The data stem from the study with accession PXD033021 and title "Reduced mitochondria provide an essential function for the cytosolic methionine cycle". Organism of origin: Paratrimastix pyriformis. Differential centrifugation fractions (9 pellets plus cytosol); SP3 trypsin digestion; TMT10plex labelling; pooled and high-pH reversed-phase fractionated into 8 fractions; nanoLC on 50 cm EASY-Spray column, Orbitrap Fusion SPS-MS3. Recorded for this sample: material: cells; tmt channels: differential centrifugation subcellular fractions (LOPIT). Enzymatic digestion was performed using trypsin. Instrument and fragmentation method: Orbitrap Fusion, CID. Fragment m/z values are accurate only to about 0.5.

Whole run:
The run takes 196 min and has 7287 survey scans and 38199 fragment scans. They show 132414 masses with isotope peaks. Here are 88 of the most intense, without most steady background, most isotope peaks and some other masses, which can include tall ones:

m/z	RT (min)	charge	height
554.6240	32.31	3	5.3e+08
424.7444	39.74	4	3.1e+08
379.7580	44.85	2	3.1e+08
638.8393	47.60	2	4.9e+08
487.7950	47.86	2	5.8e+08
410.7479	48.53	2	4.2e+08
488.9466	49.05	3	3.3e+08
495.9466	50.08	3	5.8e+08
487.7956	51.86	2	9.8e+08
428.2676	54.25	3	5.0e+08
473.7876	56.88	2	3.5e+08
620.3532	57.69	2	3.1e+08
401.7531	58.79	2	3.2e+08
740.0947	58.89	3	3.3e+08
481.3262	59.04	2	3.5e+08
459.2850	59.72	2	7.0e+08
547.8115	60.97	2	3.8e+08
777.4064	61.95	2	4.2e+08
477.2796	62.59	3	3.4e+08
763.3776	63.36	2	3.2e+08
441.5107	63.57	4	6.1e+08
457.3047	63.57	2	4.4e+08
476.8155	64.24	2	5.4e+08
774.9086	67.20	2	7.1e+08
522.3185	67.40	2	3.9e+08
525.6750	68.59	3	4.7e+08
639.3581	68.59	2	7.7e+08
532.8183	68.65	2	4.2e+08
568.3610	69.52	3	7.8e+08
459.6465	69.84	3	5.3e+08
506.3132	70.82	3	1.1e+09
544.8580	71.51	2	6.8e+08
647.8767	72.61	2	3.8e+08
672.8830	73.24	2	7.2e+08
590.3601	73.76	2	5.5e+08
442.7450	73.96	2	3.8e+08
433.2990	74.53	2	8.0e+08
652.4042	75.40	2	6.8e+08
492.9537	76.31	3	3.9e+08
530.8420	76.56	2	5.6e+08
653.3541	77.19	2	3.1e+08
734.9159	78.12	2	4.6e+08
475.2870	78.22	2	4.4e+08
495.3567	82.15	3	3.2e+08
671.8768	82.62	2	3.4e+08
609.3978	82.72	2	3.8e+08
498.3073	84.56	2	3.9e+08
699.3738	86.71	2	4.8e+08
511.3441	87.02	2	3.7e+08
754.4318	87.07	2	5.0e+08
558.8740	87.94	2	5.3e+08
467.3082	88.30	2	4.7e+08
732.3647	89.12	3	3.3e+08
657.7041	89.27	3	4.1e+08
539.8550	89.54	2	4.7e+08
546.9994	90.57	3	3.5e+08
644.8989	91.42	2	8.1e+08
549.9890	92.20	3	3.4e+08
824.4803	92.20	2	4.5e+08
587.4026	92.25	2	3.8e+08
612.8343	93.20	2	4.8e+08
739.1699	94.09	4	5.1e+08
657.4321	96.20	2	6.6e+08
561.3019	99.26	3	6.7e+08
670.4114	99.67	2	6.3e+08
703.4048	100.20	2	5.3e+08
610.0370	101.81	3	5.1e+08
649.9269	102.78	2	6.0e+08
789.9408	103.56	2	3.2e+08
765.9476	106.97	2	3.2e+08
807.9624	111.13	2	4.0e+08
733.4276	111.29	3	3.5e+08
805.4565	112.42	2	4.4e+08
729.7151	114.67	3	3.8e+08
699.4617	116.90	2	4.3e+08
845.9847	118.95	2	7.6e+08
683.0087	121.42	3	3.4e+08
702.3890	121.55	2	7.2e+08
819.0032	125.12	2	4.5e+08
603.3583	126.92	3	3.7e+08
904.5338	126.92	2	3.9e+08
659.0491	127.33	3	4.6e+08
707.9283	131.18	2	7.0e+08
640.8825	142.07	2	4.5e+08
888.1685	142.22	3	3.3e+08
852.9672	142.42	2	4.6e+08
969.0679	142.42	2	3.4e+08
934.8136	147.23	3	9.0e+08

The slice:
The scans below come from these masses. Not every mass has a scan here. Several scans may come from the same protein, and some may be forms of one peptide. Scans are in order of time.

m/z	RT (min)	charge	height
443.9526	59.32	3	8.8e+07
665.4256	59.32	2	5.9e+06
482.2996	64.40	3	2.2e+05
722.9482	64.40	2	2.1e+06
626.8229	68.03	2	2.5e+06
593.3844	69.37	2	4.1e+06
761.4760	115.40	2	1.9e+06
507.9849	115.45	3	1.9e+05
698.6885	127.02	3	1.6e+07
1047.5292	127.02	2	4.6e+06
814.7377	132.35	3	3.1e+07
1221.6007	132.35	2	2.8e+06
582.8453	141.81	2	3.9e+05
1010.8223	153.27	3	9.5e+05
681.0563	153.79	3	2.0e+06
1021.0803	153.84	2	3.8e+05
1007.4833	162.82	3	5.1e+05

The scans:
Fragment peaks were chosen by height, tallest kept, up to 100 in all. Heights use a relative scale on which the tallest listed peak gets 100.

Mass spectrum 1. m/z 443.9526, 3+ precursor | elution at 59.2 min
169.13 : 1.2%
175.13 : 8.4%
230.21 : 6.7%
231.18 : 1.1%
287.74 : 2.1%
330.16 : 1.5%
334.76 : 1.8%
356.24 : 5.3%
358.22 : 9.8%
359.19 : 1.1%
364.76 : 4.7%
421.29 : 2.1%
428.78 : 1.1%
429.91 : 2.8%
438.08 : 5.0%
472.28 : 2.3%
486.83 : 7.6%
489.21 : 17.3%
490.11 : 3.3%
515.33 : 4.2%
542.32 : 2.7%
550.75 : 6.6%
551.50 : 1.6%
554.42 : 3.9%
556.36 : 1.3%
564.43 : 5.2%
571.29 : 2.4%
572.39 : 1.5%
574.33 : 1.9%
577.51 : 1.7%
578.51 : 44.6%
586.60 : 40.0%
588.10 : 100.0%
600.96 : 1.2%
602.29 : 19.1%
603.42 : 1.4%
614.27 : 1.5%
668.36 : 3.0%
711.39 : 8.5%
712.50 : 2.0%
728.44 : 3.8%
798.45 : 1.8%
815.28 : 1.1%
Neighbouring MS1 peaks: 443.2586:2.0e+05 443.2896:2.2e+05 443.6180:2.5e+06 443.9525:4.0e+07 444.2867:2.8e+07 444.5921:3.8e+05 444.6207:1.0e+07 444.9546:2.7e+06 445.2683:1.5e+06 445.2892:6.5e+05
Ions assigned:
175.13,y1 +R
728.44,y4 +PVK(tmt)
364.76,y4(2+)
421.29,y5(2+) +I
486.83,y6(2+) +M
358.22,b1 +(tmt)-Q
489.21,b2 +M
602.29,b3 +I
798.45,b5 +PV
578.51,b6(2+) +K(tmt)
515.33,y2-17
711.39,y4-17
472.28,b2-17
359.19,b1 13C
490.11,b2 13C
603.42,b3 13C
712.50,y4-17 13C
Ranking:
* (tmt)-QMIPVK(tmt)R (99%)
Protein: 60 ribosomal protein L14 (PAPYR_418, A0ABQ8UZG2)

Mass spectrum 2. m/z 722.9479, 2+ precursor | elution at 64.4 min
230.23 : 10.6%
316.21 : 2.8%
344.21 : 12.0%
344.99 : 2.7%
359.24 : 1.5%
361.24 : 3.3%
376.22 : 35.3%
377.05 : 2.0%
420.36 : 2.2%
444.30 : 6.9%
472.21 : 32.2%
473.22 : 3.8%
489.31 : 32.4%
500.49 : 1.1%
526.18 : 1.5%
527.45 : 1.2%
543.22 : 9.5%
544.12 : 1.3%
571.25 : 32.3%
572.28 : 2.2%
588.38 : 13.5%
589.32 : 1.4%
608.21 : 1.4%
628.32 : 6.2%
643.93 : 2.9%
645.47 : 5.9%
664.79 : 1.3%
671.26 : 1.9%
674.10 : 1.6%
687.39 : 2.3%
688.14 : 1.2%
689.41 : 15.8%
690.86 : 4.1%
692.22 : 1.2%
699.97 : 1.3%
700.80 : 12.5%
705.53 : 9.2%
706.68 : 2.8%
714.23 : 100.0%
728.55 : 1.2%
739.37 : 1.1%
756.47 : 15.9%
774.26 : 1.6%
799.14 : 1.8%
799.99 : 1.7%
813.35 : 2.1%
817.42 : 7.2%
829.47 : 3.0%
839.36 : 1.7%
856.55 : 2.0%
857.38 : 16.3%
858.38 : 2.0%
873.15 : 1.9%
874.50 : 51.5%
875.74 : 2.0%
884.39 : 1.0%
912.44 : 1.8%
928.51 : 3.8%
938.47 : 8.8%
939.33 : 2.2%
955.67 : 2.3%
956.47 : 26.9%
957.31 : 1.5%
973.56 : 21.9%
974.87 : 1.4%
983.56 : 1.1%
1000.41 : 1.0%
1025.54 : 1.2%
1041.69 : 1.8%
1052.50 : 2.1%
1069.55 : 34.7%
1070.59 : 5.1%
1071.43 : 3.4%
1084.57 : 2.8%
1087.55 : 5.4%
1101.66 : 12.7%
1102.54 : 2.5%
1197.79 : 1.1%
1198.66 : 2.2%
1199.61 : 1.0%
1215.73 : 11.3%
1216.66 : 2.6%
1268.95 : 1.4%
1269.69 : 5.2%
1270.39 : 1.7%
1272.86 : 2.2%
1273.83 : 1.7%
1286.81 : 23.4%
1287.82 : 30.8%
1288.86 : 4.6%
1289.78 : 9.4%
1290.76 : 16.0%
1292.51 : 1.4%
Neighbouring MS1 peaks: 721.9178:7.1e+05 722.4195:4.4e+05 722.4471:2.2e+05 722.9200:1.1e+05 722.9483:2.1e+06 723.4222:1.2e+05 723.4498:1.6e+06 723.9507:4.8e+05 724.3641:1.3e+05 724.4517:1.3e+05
Ions assigned:
376.22,y1 +K(tmt)
489.31,y2 +I
588.38,y3 +V
689.41,y4 +T
817.42,y5 +Q
874.50,y6 +G
973.56,y7 +V
1101.66,y8 +Q
344.21,b1 +(tmt)-N
472.21,b2 +Q
571.25,b3 +V
628.32,b4 +G
756.47,b5 +Q
857.38,b6 +T
956.47,b7 +V
1069.55,b8 +I
856.55,y6-18
955.67,y7-18
1084.57,y8-17
938.47,b7-18
1052.50,b8-17
316.21,a1
444.30,a2
543.22,a3
829.47,a6
928.51,a7
714.23,prec-18(2+)
377.05,y1 13C
473.22,b2 13C
572.28,b3 13C
589.32,y3 13C
858.38,b6 13C
939.33,b7-18 13C
957.31,b7 13C
1070.59,b8 13C
1102.54,y8 13C
Ranking:
* (tmt)-NQVGQTVIK(tmt) (99%)
Protein: C-CAP/cofactor C-like domain-containing protein (PAPYR_646, A0ABQ8UW38)

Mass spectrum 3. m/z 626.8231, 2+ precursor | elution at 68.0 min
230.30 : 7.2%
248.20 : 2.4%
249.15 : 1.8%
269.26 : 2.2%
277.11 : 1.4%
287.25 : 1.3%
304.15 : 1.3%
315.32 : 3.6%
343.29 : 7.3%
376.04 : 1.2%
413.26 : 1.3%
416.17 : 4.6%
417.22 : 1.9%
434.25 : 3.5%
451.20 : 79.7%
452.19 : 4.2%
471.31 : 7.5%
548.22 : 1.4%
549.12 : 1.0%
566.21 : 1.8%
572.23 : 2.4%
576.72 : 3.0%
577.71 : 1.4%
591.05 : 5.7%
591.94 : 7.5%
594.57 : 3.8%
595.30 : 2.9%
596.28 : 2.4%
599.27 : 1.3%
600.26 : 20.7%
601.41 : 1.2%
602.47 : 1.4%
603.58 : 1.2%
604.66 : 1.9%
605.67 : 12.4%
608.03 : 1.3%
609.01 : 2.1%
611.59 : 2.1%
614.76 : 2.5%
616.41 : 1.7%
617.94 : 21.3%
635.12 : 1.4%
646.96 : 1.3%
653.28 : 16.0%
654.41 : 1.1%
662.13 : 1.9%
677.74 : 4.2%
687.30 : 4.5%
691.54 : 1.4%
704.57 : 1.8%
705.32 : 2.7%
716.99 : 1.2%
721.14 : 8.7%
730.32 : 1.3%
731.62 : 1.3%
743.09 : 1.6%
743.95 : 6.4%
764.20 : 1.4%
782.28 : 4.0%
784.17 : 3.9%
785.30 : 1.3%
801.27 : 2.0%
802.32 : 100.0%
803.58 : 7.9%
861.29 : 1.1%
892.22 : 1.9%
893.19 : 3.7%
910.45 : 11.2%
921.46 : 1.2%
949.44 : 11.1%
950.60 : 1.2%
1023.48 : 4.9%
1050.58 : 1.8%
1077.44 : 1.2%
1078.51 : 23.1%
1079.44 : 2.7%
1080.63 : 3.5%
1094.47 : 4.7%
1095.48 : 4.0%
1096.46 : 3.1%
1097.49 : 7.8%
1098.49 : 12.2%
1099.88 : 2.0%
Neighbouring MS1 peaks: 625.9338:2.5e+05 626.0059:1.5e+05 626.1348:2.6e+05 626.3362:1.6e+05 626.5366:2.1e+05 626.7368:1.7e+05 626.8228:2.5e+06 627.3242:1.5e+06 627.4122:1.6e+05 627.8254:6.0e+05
Ions assigned:
451.20,y3 +FER
653.28,y5 +SD
782.28,y6 +E
910.45,y7 +Q
343.29,b1 +(tmt)-L
471.31,b2 +Q
600.26,b3 +E
687.30,b4 +S
802.32,b5 +D
949.44,b6 +F
1078.51,b7 +E
434.25,y3-17
315.32,a1
617.94,prec-18(2+)
452.19,y3 13C
601.41,b3 13C
654.41,y5 13C
950.60,b6 13C
1079.44,b7 13C
Ranking:
* (tmt)-LQESDFER (99%)
Protein: 60 ribosomal protein L14 (PAPYR_418, A0ABQ8UZG2)

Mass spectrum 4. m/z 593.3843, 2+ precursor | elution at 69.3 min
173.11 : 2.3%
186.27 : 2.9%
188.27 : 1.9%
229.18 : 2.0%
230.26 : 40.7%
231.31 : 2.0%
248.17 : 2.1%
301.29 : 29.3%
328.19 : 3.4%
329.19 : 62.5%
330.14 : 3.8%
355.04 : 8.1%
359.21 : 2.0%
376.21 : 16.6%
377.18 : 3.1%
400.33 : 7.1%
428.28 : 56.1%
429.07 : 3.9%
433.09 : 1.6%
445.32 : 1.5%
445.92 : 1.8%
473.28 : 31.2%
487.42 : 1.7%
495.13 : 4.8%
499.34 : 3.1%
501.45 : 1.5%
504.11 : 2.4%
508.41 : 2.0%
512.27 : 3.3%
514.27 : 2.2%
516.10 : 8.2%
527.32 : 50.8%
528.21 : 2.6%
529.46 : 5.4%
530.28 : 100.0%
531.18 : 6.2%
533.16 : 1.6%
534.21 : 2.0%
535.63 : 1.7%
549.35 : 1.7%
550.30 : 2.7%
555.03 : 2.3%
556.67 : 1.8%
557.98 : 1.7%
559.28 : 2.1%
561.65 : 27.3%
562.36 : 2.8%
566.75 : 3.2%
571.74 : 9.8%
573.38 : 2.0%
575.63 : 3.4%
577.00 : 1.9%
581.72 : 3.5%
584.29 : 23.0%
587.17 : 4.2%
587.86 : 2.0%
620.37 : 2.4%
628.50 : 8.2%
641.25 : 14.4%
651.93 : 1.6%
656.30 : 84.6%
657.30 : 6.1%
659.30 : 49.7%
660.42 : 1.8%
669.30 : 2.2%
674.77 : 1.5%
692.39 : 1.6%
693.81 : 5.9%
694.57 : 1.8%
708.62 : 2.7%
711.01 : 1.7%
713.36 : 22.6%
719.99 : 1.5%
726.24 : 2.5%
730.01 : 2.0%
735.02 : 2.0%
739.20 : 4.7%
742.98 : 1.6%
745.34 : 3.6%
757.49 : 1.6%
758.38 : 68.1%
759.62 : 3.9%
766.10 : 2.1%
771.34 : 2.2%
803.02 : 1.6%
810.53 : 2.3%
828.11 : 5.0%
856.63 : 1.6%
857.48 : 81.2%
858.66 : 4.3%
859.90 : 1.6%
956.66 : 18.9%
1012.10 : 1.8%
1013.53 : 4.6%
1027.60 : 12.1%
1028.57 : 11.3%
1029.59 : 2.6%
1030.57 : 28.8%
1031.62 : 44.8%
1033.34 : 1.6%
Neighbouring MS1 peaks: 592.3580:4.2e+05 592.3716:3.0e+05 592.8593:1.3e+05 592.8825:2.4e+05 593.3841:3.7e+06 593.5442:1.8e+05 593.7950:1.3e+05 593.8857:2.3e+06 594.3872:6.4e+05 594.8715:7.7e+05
Ions assigned:
376.21,y1 +K(tmt)
473.28,y2 +P
530.28,y3 +G
659.30,y4 +E
758.38,y5 +V
857.48,y6 +V
329.19,b1 +(tmt)-V
428.28,b2 +V
527.32,b3 +V
656.30,b4 +E
713.36,b5 +G
810.53,b6 +P
512.27,y3-18
641.25,y4-18
301.29,a1
400.33,a2
499.34,a3
584.29,prec-18(2+)
377.18,y1 13C
528.21,b3 13C
531.18,y3 13C
657.30,b4 13C
660.42,y4 13C
858.66,y6 13C
Ranking:
* (tmt)-VVVEGPK(tmt) (99%)
Protein: 60 ribosomal protein L14 (PAPYR_418, A0ABQ8UZG2)

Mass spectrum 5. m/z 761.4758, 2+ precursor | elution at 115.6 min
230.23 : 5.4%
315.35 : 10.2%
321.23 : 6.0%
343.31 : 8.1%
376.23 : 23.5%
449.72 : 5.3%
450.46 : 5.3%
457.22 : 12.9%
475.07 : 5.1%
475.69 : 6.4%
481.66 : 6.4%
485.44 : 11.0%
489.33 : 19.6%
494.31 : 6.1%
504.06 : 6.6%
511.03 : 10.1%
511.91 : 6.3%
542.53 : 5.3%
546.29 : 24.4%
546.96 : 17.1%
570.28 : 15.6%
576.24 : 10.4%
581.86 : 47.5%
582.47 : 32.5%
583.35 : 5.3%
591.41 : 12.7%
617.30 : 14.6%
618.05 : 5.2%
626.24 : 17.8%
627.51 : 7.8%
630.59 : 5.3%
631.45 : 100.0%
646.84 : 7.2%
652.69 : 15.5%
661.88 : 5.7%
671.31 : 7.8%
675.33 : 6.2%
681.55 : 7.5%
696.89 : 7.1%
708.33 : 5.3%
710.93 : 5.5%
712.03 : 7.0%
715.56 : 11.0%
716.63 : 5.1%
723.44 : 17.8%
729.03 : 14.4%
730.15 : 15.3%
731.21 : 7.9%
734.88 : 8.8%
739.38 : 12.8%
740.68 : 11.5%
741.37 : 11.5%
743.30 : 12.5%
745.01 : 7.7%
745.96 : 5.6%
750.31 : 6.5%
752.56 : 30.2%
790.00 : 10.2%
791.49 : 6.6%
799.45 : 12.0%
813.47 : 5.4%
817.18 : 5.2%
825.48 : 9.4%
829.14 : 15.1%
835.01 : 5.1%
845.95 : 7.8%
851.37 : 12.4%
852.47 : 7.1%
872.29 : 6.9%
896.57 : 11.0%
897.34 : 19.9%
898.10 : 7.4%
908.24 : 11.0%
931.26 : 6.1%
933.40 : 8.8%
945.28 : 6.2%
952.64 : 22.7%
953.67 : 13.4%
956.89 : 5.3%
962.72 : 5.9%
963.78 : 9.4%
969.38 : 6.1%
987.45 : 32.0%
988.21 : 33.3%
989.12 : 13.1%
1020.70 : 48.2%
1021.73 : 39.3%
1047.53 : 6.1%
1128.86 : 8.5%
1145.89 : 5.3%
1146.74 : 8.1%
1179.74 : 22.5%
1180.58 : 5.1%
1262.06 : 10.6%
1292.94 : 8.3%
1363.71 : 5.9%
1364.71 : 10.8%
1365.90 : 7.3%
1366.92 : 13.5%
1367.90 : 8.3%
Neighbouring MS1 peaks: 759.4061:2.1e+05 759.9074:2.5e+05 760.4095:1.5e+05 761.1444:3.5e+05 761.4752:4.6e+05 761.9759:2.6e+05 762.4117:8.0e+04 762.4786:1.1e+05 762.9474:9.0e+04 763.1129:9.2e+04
Ions assigned:
376.23,y1 +K(tmt)
576.24,y3 +TV
723.44,y4 +F
851.37,y5 +Q
952.64,y6 +T
1179.74,y8 +NL
343.31,b1 +(tmt)-I
457.22,b2 +N
570.28,b3 +L
671.31,b4 +T
799.45,b5 +Q
1146.74,b8 +FTV
315.35,a1
752.56,prec-18(2+)
852.47,y5 13C
953.67,y6 13C
1180.58,y8 13C
Ranking:
* (tmt)-INLTQFTVK(tmt) (99%)
Protein: 60 ribosomal protein L14 (PAPYR_418, A0ABQ8UZG2)

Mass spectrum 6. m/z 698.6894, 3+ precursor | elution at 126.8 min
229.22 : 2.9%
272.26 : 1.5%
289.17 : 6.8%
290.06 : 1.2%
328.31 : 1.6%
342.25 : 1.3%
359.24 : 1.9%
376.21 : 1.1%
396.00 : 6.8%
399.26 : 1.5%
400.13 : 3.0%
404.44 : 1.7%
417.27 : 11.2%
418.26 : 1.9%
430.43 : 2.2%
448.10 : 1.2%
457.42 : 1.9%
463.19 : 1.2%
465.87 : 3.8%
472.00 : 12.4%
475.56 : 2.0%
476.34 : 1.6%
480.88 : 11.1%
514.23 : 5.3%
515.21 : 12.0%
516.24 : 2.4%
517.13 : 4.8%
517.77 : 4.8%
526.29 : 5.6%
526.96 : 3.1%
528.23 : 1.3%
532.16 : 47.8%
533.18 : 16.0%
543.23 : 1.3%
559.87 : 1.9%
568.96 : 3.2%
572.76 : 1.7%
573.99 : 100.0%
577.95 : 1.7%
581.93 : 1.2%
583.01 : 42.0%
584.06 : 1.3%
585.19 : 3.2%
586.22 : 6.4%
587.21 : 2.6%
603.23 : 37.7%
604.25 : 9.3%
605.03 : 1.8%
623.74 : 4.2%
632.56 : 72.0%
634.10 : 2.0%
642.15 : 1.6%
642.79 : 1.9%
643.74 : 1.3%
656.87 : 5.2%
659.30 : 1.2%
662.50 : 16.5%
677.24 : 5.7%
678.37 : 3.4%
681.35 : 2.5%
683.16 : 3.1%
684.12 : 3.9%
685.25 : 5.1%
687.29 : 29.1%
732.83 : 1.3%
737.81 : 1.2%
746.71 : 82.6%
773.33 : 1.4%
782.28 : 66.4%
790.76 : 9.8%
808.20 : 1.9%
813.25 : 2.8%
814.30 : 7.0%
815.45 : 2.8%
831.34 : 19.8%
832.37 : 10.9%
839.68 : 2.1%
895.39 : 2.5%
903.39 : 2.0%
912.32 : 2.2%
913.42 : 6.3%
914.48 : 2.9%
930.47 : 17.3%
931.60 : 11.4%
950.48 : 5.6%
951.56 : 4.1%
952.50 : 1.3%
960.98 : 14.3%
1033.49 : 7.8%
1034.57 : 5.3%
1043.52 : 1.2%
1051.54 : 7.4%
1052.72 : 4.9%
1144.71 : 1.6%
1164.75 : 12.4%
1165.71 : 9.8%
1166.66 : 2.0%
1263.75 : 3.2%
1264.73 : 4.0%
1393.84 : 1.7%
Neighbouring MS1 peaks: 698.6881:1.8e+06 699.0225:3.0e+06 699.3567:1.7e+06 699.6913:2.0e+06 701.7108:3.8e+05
Ions assigned:
289.17,y2 +NR
417.27,y3 +Q
532.16,y4 +D
603.23,y5 +A
831.34,y7 +EV
930.47,y8 +V
465.87,y8(2+)
677.24,b4
950.48,b6 +LC(cam)
1051.54,b7 +T
1164.75,b8 +I
583.01,b8(2+)
1263.75,b9 +V
632.56,b9(2+)
746.71,b11(2+) +EV
782.28,b12(2+) +A
839.68,b13(2+) +D
903.39,b14(2+) +Q
400.13,y3-17
514.23,y4-18
515.21,y4-17
586.22,y5-17
685.25,y6-17
814.30,y7-17
1033.49,b7-18
573.99,b8-18(2+)
418.26,y3 13C
516.24,y4-17 13C
533.18,y4 13C
587.21,y5-17 13C
604.25,y5 13C
815.45,y7-17 13C
832.37,y7 13C
931.60,y8 13C
1052.72,b7 13C
1165.71,b8 13C
Ranking:
* (tmt)-EFGNLC(cam)TIVEVADQNR (99%)
Protein: 60 ribosomal protein L14 (PAPYR_418, A0ABQ8UZG2)

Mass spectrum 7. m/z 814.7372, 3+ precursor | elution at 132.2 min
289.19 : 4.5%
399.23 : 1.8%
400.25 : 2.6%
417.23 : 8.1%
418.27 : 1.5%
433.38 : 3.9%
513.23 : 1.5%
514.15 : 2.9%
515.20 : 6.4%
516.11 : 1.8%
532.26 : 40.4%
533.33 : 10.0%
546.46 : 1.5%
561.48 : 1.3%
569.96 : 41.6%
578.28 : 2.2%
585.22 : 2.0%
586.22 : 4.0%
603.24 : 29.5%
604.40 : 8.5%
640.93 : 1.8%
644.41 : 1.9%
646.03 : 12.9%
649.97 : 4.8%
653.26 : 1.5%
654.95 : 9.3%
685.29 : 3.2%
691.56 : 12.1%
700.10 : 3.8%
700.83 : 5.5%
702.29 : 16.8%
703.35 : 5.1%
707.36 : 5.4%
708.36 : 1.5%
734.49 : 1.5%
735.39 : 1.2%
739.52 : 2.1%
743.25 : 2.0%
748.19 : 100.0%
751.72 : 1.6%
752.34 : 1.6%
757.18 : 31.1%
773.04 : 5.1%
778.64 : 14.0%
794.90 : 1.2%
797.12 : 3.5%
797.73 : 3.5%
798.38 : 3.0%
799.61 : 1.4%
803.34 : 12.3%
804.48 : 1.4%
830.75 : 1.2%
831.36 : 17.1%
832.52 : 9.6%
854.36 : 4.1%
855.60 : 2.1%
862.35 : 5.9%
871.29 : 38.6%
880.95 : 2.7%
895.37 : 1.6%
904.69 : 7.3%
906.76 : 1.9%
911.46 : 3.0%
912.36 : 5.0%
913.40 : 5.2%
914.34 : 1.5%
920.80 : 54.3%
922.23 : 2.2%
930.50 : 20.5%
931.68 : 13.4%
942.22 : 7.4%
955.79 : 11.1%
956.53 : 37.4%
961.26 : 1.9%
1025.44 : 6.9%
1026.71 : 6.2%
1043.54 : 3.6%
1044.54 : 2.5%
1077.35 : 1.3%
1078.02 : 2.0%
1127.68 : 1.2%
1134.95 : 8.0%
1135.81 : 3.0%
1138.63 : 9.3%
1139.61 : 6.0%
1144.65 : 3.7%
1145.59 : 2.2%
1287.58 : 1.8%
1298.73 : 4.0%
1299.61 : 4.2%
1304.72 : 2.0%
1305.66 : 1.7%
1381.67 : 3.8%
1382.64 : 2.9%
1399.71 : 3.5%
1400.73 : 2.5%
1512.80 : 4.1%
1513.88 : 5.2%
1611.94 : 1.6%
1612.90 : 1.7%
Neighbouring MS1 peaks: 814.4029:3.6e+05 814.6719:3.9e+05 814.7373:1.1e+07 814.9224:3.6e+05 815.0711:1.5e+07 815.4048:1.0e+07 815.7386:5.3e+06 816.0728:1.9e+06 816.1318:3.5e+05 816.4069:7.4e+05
Relative to scan 6, this peptide measures about 348.14 Da heavier. Recurring here: that scan's y2, y3, y4, y5, y7 and y8. Shifted by that mass, divided by the ion's charge: scan 6's b6 to 1298.73 (b9 here), b8 to 1512.80 (b11 here), b8(2+) to 757.18 (b11(2+) here), b11(2+) to 920.80 (b14(2+) here).
Ions assigned:
289.19,y2 +NR
417.23,y3 +Q
532.26,y4 +D
603.24,y5 +A
702.29,y6 +V
831.36,y7 +E
930.50,y8 +V
1043.54,y9 +I
1144.65,y10 +T
578.28,b3 +(tmt)-YGQ
707.36,b4 +E
854.36,b5 +F
911.46,b6 +G
1138.63,b8 +NL
569.96,b8(2+)
1298.73,b9 +C(cam)
649.97,b9(2+)
1512.80,b11 +TI
757.18,b11(2+)
871.29,b13(2+) +VE
920.80,b14(2+) +V
955.79,b15(2+) +A
1134.95,b18(2+) +DQN
400.25,y3-17
515.20,y4-17
585.22,y5-18
586.22,y5-17
685.29,y6-17
913.40,y8-17
1381.67,b10-18
691.56,b10-18(2+)
748.19,b11-18(2+)
418.27,y3 13C
516.11,y4-17 13C
533.33,y4 13C
604.40,y5 13C
703.35,y6 13C
708.36,b4 13C
832.52,y7 13C
914.34,y8-17 13C
931.68,y8 13C
1044.54,y9 13C
1139.61,b8 13C
1145.59,y10 13C
Ranking:
* (tmt)-YGQEFGNLC(cam)TIVEVADQNR (99%)
Protein: 60 ribosomal protein L14 (PAPYR_418, A0ABQ8UZG2)

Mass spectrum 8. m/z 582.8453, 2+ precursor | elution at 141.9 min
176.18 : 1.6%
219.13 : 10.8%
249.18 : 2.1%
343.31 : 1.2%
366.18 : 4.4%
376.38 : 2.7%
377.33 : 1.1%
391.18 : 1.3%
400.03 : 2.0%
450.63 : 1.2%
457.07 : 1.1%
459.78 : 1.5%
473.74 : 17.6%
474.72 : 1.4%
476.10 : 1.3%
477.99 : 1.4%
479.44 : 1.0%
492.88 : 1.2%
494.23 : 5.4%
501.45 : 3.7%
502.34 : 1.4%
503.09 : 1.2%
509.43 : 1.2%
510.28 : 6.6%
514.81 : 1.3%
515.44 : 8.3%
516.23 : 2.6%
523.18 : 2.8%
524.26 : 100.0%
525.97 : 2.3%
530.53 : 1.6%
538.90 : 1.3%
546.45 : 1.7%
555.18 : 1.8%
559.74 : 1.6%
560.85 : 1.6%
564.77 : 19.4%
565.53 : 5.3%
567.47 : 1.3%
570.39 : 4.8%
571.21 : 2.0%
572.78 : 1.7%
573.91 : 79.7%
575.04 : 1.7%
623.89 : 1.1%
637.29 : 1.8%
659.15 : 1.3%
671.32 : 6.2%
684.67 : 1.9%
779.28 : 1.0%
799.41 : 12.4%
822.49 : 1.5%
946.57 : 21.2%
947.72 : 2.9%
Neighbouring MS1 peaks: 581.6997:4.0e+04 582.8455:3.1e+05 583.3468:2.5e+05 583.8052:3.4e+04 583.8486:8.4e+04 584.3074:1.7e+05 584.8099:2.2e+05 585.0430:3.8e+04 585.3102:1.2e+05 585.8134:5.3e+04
Compared with scan 5, this peptide measures about 357.26 Da lighter. Shared peaks include that scan's b3, b4 and b5. Moved by the same mass: scan 5's y3 to 219.13 (y2 here), y4 to 366.18 (y3 here), y5 to 494.23 (y4 here).
Ions assigned:
219.13,y2 +TV
366.18,y3 +F
494.23,y4 +Q
570.39,b3 +(tmt)-INL
671.32,b4 +T
799.41,b5 +Q
946.57,b6 +F
573.91,prec-18(2+)
571.21,b3 13C
947.72,b6 13C
Ranking:
* (tmt)-INLTQFTV (99%)
Protein: 60 ribosomal protein L14 (PAPYR_418, A0ABQ8UZG2)

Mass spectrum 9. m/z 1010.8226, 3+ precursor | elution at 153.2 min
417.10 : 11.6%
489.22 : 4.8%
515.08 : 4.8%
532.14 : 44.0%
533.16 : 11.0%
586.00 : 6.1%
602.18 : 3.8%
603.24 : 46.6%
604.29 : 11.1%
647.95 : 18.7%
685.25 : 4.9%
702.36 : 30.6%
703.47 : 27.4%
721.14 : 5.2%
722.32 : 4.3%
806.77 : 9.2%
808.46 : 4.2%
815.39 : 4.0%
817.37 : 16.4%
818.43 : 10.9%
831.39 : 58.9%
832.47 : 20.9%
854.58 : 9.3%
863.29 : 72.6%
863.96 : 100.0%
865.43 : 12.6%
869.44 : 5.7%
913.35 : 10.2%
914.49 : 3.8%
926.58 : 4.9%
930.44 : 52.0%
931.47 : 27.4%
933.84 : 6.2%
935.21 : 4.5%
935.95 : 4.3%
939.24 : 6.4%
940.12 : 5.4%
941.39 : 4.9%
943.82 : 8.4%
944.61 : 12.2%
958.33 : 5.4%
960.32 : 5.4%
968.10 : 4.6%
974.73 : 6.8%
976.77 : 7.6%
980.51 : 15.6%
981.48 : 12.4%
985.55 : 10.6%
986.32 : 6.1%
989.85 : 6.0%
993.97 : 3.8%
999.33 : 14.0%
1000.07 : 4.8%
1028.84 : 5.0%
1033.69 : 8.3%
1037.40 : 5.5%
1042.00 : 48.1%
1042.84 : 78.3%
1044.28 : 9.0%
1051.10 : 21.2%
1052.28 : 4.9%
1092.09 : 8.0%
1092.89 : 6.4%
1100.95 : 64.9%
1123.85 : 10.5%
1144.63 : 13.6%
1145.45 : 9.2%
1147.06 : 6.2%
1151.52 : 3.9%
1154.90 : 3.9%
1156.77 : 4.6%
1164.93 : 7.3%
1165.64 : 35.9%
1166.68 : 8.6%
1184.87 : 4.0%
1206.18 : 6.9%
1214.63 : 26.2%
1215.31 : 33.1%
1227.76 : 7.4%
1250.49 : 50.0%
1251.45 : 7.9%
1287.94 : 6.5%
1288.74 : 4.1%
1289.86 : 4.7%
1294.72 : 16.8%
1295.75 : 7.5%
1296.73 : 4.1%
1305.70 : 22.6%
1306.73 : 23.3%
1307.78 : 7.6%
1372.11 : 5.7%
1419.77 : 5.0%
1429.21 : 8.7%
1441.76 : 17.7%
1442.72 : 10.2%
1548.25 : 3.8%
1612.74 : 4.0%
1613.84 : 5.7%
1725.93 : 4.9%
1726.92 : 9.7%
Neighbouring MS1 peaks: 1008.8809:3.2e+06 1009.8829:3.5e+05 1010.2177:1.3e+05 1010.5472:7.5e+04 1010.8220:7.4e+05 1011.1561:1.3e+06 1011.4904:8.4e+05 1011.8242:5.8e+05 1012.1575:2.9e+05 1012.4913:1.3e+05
Ions assigned: nothing assigned
Ranking: no peptide assigned

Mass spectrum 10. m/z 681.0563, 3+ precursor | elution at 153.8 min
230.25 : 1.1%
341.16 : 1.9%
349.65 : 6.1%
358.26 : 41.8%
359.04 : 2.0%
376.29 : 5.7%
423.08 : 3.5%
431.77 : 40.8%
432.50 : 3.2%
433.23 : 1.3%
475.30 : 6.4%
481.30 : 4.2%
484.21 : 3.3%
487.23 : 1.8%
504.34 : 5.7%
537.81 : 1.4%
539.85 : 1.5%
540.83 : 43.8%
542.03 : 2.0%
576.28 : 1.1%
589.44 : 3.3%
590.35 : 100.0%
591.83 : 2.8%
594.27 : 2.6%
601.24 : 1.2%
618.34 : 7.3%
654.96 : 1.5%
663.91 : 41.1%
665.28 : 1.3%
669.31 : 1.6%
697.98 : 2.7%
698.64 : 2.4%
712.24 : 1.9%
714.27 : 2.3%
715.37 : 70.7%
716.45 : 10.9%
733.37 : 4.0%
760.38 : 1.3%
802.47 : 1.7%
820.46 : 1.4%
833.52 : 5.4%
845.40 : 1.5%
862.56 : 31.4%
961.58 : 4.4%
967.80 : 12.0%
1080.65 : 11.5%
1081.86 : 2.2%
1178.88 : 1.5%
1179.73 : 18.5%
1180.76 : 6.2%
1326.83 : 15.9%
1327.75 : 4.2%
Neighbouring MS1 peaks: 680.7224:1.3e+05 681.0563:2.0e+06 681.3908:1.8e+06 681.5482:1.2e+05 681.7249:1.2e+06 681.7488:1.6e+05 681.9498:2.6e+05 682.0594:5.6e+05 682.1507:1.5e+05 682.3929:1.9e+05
Ions assigned:
376.29,y1 +K(tmt)
504.34,y2 +Q
618.34,y3 +N
715.37,y4 +P
862.56,y5 +F
431.77,y5(2+)
961.58,y6 +V
481.30,y6(2+)
733.37,b4
820.46,b5 +S
484.21,b6(2+) +F
1080.65,b7 +L
540.83,b7(2+)
1179.73,b8 +V
590.35,b8(2+)
1326.83,b9 +F
663.91,b9(2+)
833.52,b12(2+) +PNQ
475.30,b6-18(2+)
358.26,y1-18 or y4(2+)
716.45,y4 13C
1180.76,b8 13C
1327.75,b9 13C
Ranking:
* (tmt)-LQDFSFLVFPNQK(tmt) (99%)
Protein: Ribosomal RNA processing protein 36 (PAPYR_2687, A0ABQ8UNV0)

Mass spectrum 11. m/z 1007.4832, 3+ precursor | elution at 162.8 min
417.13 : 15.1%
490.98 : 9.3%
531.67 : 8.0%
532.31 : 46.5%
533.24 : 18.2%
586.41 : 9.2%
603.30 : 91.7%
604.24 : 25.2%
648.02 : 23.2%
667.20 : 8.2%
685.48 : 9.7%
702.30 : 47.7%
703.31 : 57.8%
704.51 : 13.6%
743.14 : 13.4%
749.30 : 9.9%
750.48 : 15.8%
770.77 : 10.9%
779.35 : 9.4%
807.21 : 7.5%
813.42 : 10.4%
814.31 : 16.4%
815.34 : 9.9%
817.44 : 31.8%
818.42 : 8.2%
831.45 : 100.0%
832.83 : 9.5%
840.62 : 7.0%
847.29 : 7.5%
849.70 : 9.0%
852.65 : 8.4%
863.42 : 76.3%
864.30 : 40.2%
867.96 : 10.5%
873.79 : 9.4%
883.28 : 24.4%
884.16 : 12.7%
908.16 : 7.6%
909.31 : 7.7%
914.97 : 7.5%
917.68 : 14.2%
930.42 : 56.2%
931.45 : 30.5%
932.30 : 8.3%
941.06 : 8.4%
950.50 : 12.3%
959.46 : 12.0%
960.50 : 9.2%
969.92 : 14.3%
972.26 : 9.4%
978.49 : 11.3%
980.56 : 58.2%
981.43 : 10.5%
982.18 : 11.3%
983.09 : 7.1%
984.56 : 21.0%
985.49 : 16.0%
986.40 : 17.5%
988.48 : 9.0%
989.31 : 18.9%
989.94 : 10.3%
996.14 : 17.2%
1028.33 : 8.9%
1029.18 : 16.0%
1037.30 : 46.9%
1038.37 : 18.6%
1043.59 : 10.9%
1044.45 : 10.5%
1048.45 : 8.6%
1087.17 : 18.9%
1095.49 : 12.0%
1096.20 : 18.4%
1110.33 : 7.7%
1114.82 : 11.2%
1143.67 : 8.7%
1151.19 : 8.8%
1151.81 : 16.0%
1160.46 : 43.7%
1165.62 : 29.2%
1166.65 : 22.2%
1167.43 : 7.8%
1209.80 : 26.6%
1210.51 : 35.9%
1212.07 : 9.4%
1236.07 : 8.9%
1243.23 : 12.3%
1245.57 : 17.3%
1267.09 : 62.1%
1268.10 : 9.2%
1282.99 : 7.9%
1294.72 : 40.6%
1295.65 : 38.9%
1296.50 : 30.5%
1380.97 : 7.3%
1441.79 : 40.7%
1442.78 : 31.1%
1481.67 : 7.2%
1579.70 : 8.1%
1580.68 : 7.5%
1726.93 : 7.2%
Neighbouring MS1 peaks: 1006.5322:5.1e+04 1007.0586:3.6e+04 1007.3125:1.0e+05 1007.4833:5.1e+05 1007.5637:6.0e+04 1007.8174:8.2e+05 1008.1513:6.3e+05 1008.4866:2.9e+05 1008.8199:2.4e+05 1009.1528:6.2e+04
Against scan 7, this peptide measures about 578.24 Da heavier. The peaks in common include scan 7's y3, y4, y5, y6, y7, y8 and y9. Shifted by that mass, divided by the ion's charge: scan 7's b13(2+) to 1160.46 (b18(2+) here), b14(2+) to 1209.80 (b19(2+) here).
Ions assigned:
417.13,y3 +QNR
532.31,y4 +D
603.30,y5 +A
702.30,y6 +V
831.45,y7 +E
930.42,y8 +V
1043.59,y9 +I
1295.65,y11 +C(triox)T
1579.70,y14 +GNL
1726.93,y15 +F
703.31,b4
817.44,b5 +N
980.56,b6 +Y
1165.62,b8 +GQ
1294.72,b9 +E
1441.79,b10 +F
807.21,b12(2+) +GN
863.42,b13(2+) +L
989.94,b15(2+) +C(triox)T
1095.49,b17(2+) +IV
1160.46,b18(2+) +E
1209.80,b19(2+) +V
813.42,y7-18
1481.67,b11-17
1037.30,b16-18(2+)
533.24,y4 13C
604.24,y5 13C
818.42,b5 13C
931.45,y8 13C
981.43,b6 13C
1166.65,b8 13C
1296.50,y11 13C
1442.78,b10 13C
1580.68,y14 13C
Ranking:
* (tmt)-VC(cam)TLNYGQEFGNLC(triox)TIVEVADQNR (85%)
Protein: 60 ribosomal protein L14 (PAPYR_418, A0ABQ8UZG2)

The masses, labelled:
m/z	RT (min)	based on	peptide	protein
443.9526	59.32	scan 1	(tmt)-QMIPVK(tmt)R	60 ribosomal protein L14 (A0ABQ8UZG2)
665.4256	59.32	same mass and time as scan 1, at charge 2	(tmt)-QMIPVK(tmt)R	60 ribosomal protein L14 (A0ABQ8UZG2)
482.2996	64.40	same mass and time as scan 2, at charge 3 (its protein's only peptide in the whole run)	(tmt)-NQVGQTVIK(tmt)	C-CAP/cofactor C-like domain-containing protein (A0ABQ8UW38) (rests on one peptide)
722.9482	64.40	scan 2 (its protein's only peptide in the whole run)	(tmt)-NQVGQTVIK(tmt)	C-CAP/cofactor C-like domain-containing protein (A0ABQ8UW38) (rests on one peptide)
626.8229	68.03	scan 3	(tmt)-LQESDFER	60 ribosomal protein L14 (A0ABQ8UZG2)
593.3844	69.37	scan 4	(tmt)-VVVEGPK(tmt)	60 ribosomal protein L14 (A0ABQ8UZG2)
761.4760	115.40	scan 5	(tmt)-INLTQFTVK(tmt)	60 ribosomal protein L14 (A0ABQ8UZG2)
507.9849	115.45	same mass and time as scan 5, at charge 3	(tmt)-INLTQFTVK(tmt)	60 ribosomal protein L14 (A0ABQ8UZG2)
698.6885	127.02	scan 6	(tmt)-EFGNLC(cam)TIVEVADQNR	60 ribosomal protein L14 (A0ABQ8UZG2)
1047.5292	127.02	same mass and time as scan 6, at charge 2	(tmt)-EFGNLC(cam)TIVEVADQNR	60 ribosomal protein L14 (A0ABQ8UZG2)
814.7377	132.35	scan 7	(tmt)-YGQEFGNLC(cam)TIVEVADQNR	60 ribosomal protein L14 (A0ABQ8UZG2)
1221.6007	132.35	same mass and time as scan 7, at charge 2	(tmt)-YGQEFGNLC(cam)TIVEVADQNR	60 ribosomal protein L14 (A0ABQ8UZG2)
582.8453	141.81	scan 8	(tmt)-INLTQFTV	60 ribosomal protein L14 (A0ABQ8UZG2)
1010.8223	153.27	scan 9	no label	-
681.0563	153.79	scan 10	(tmt)-LQDFSFLVFPNQK(tmt)	Ribosomal RNA processing protein 36 (A0ABQ8UNV0)
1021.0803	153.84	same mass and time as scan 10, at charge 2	(tmt)-LQDFSFLVFPNQK(tmt)	Ribosomal RNA processing protein 36 (A0ABQ8UNV0)
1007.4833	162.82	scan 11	(tmt)-VC(cam)TLNYGQEFGNLC(triox)TIVEVADQNR	60 ribosomal protein L14 (A0ABQ8UZG2)

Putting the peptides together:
- Scans 1, 3, 4, 5, 6, 7, 8 and 11: 8 peptides of 60 ribosomal protein L14 (PAPYR_418, A0ABQ8UZG2). These scans cover residues 12-42, 46-61 and 100-107 of its 123 residues.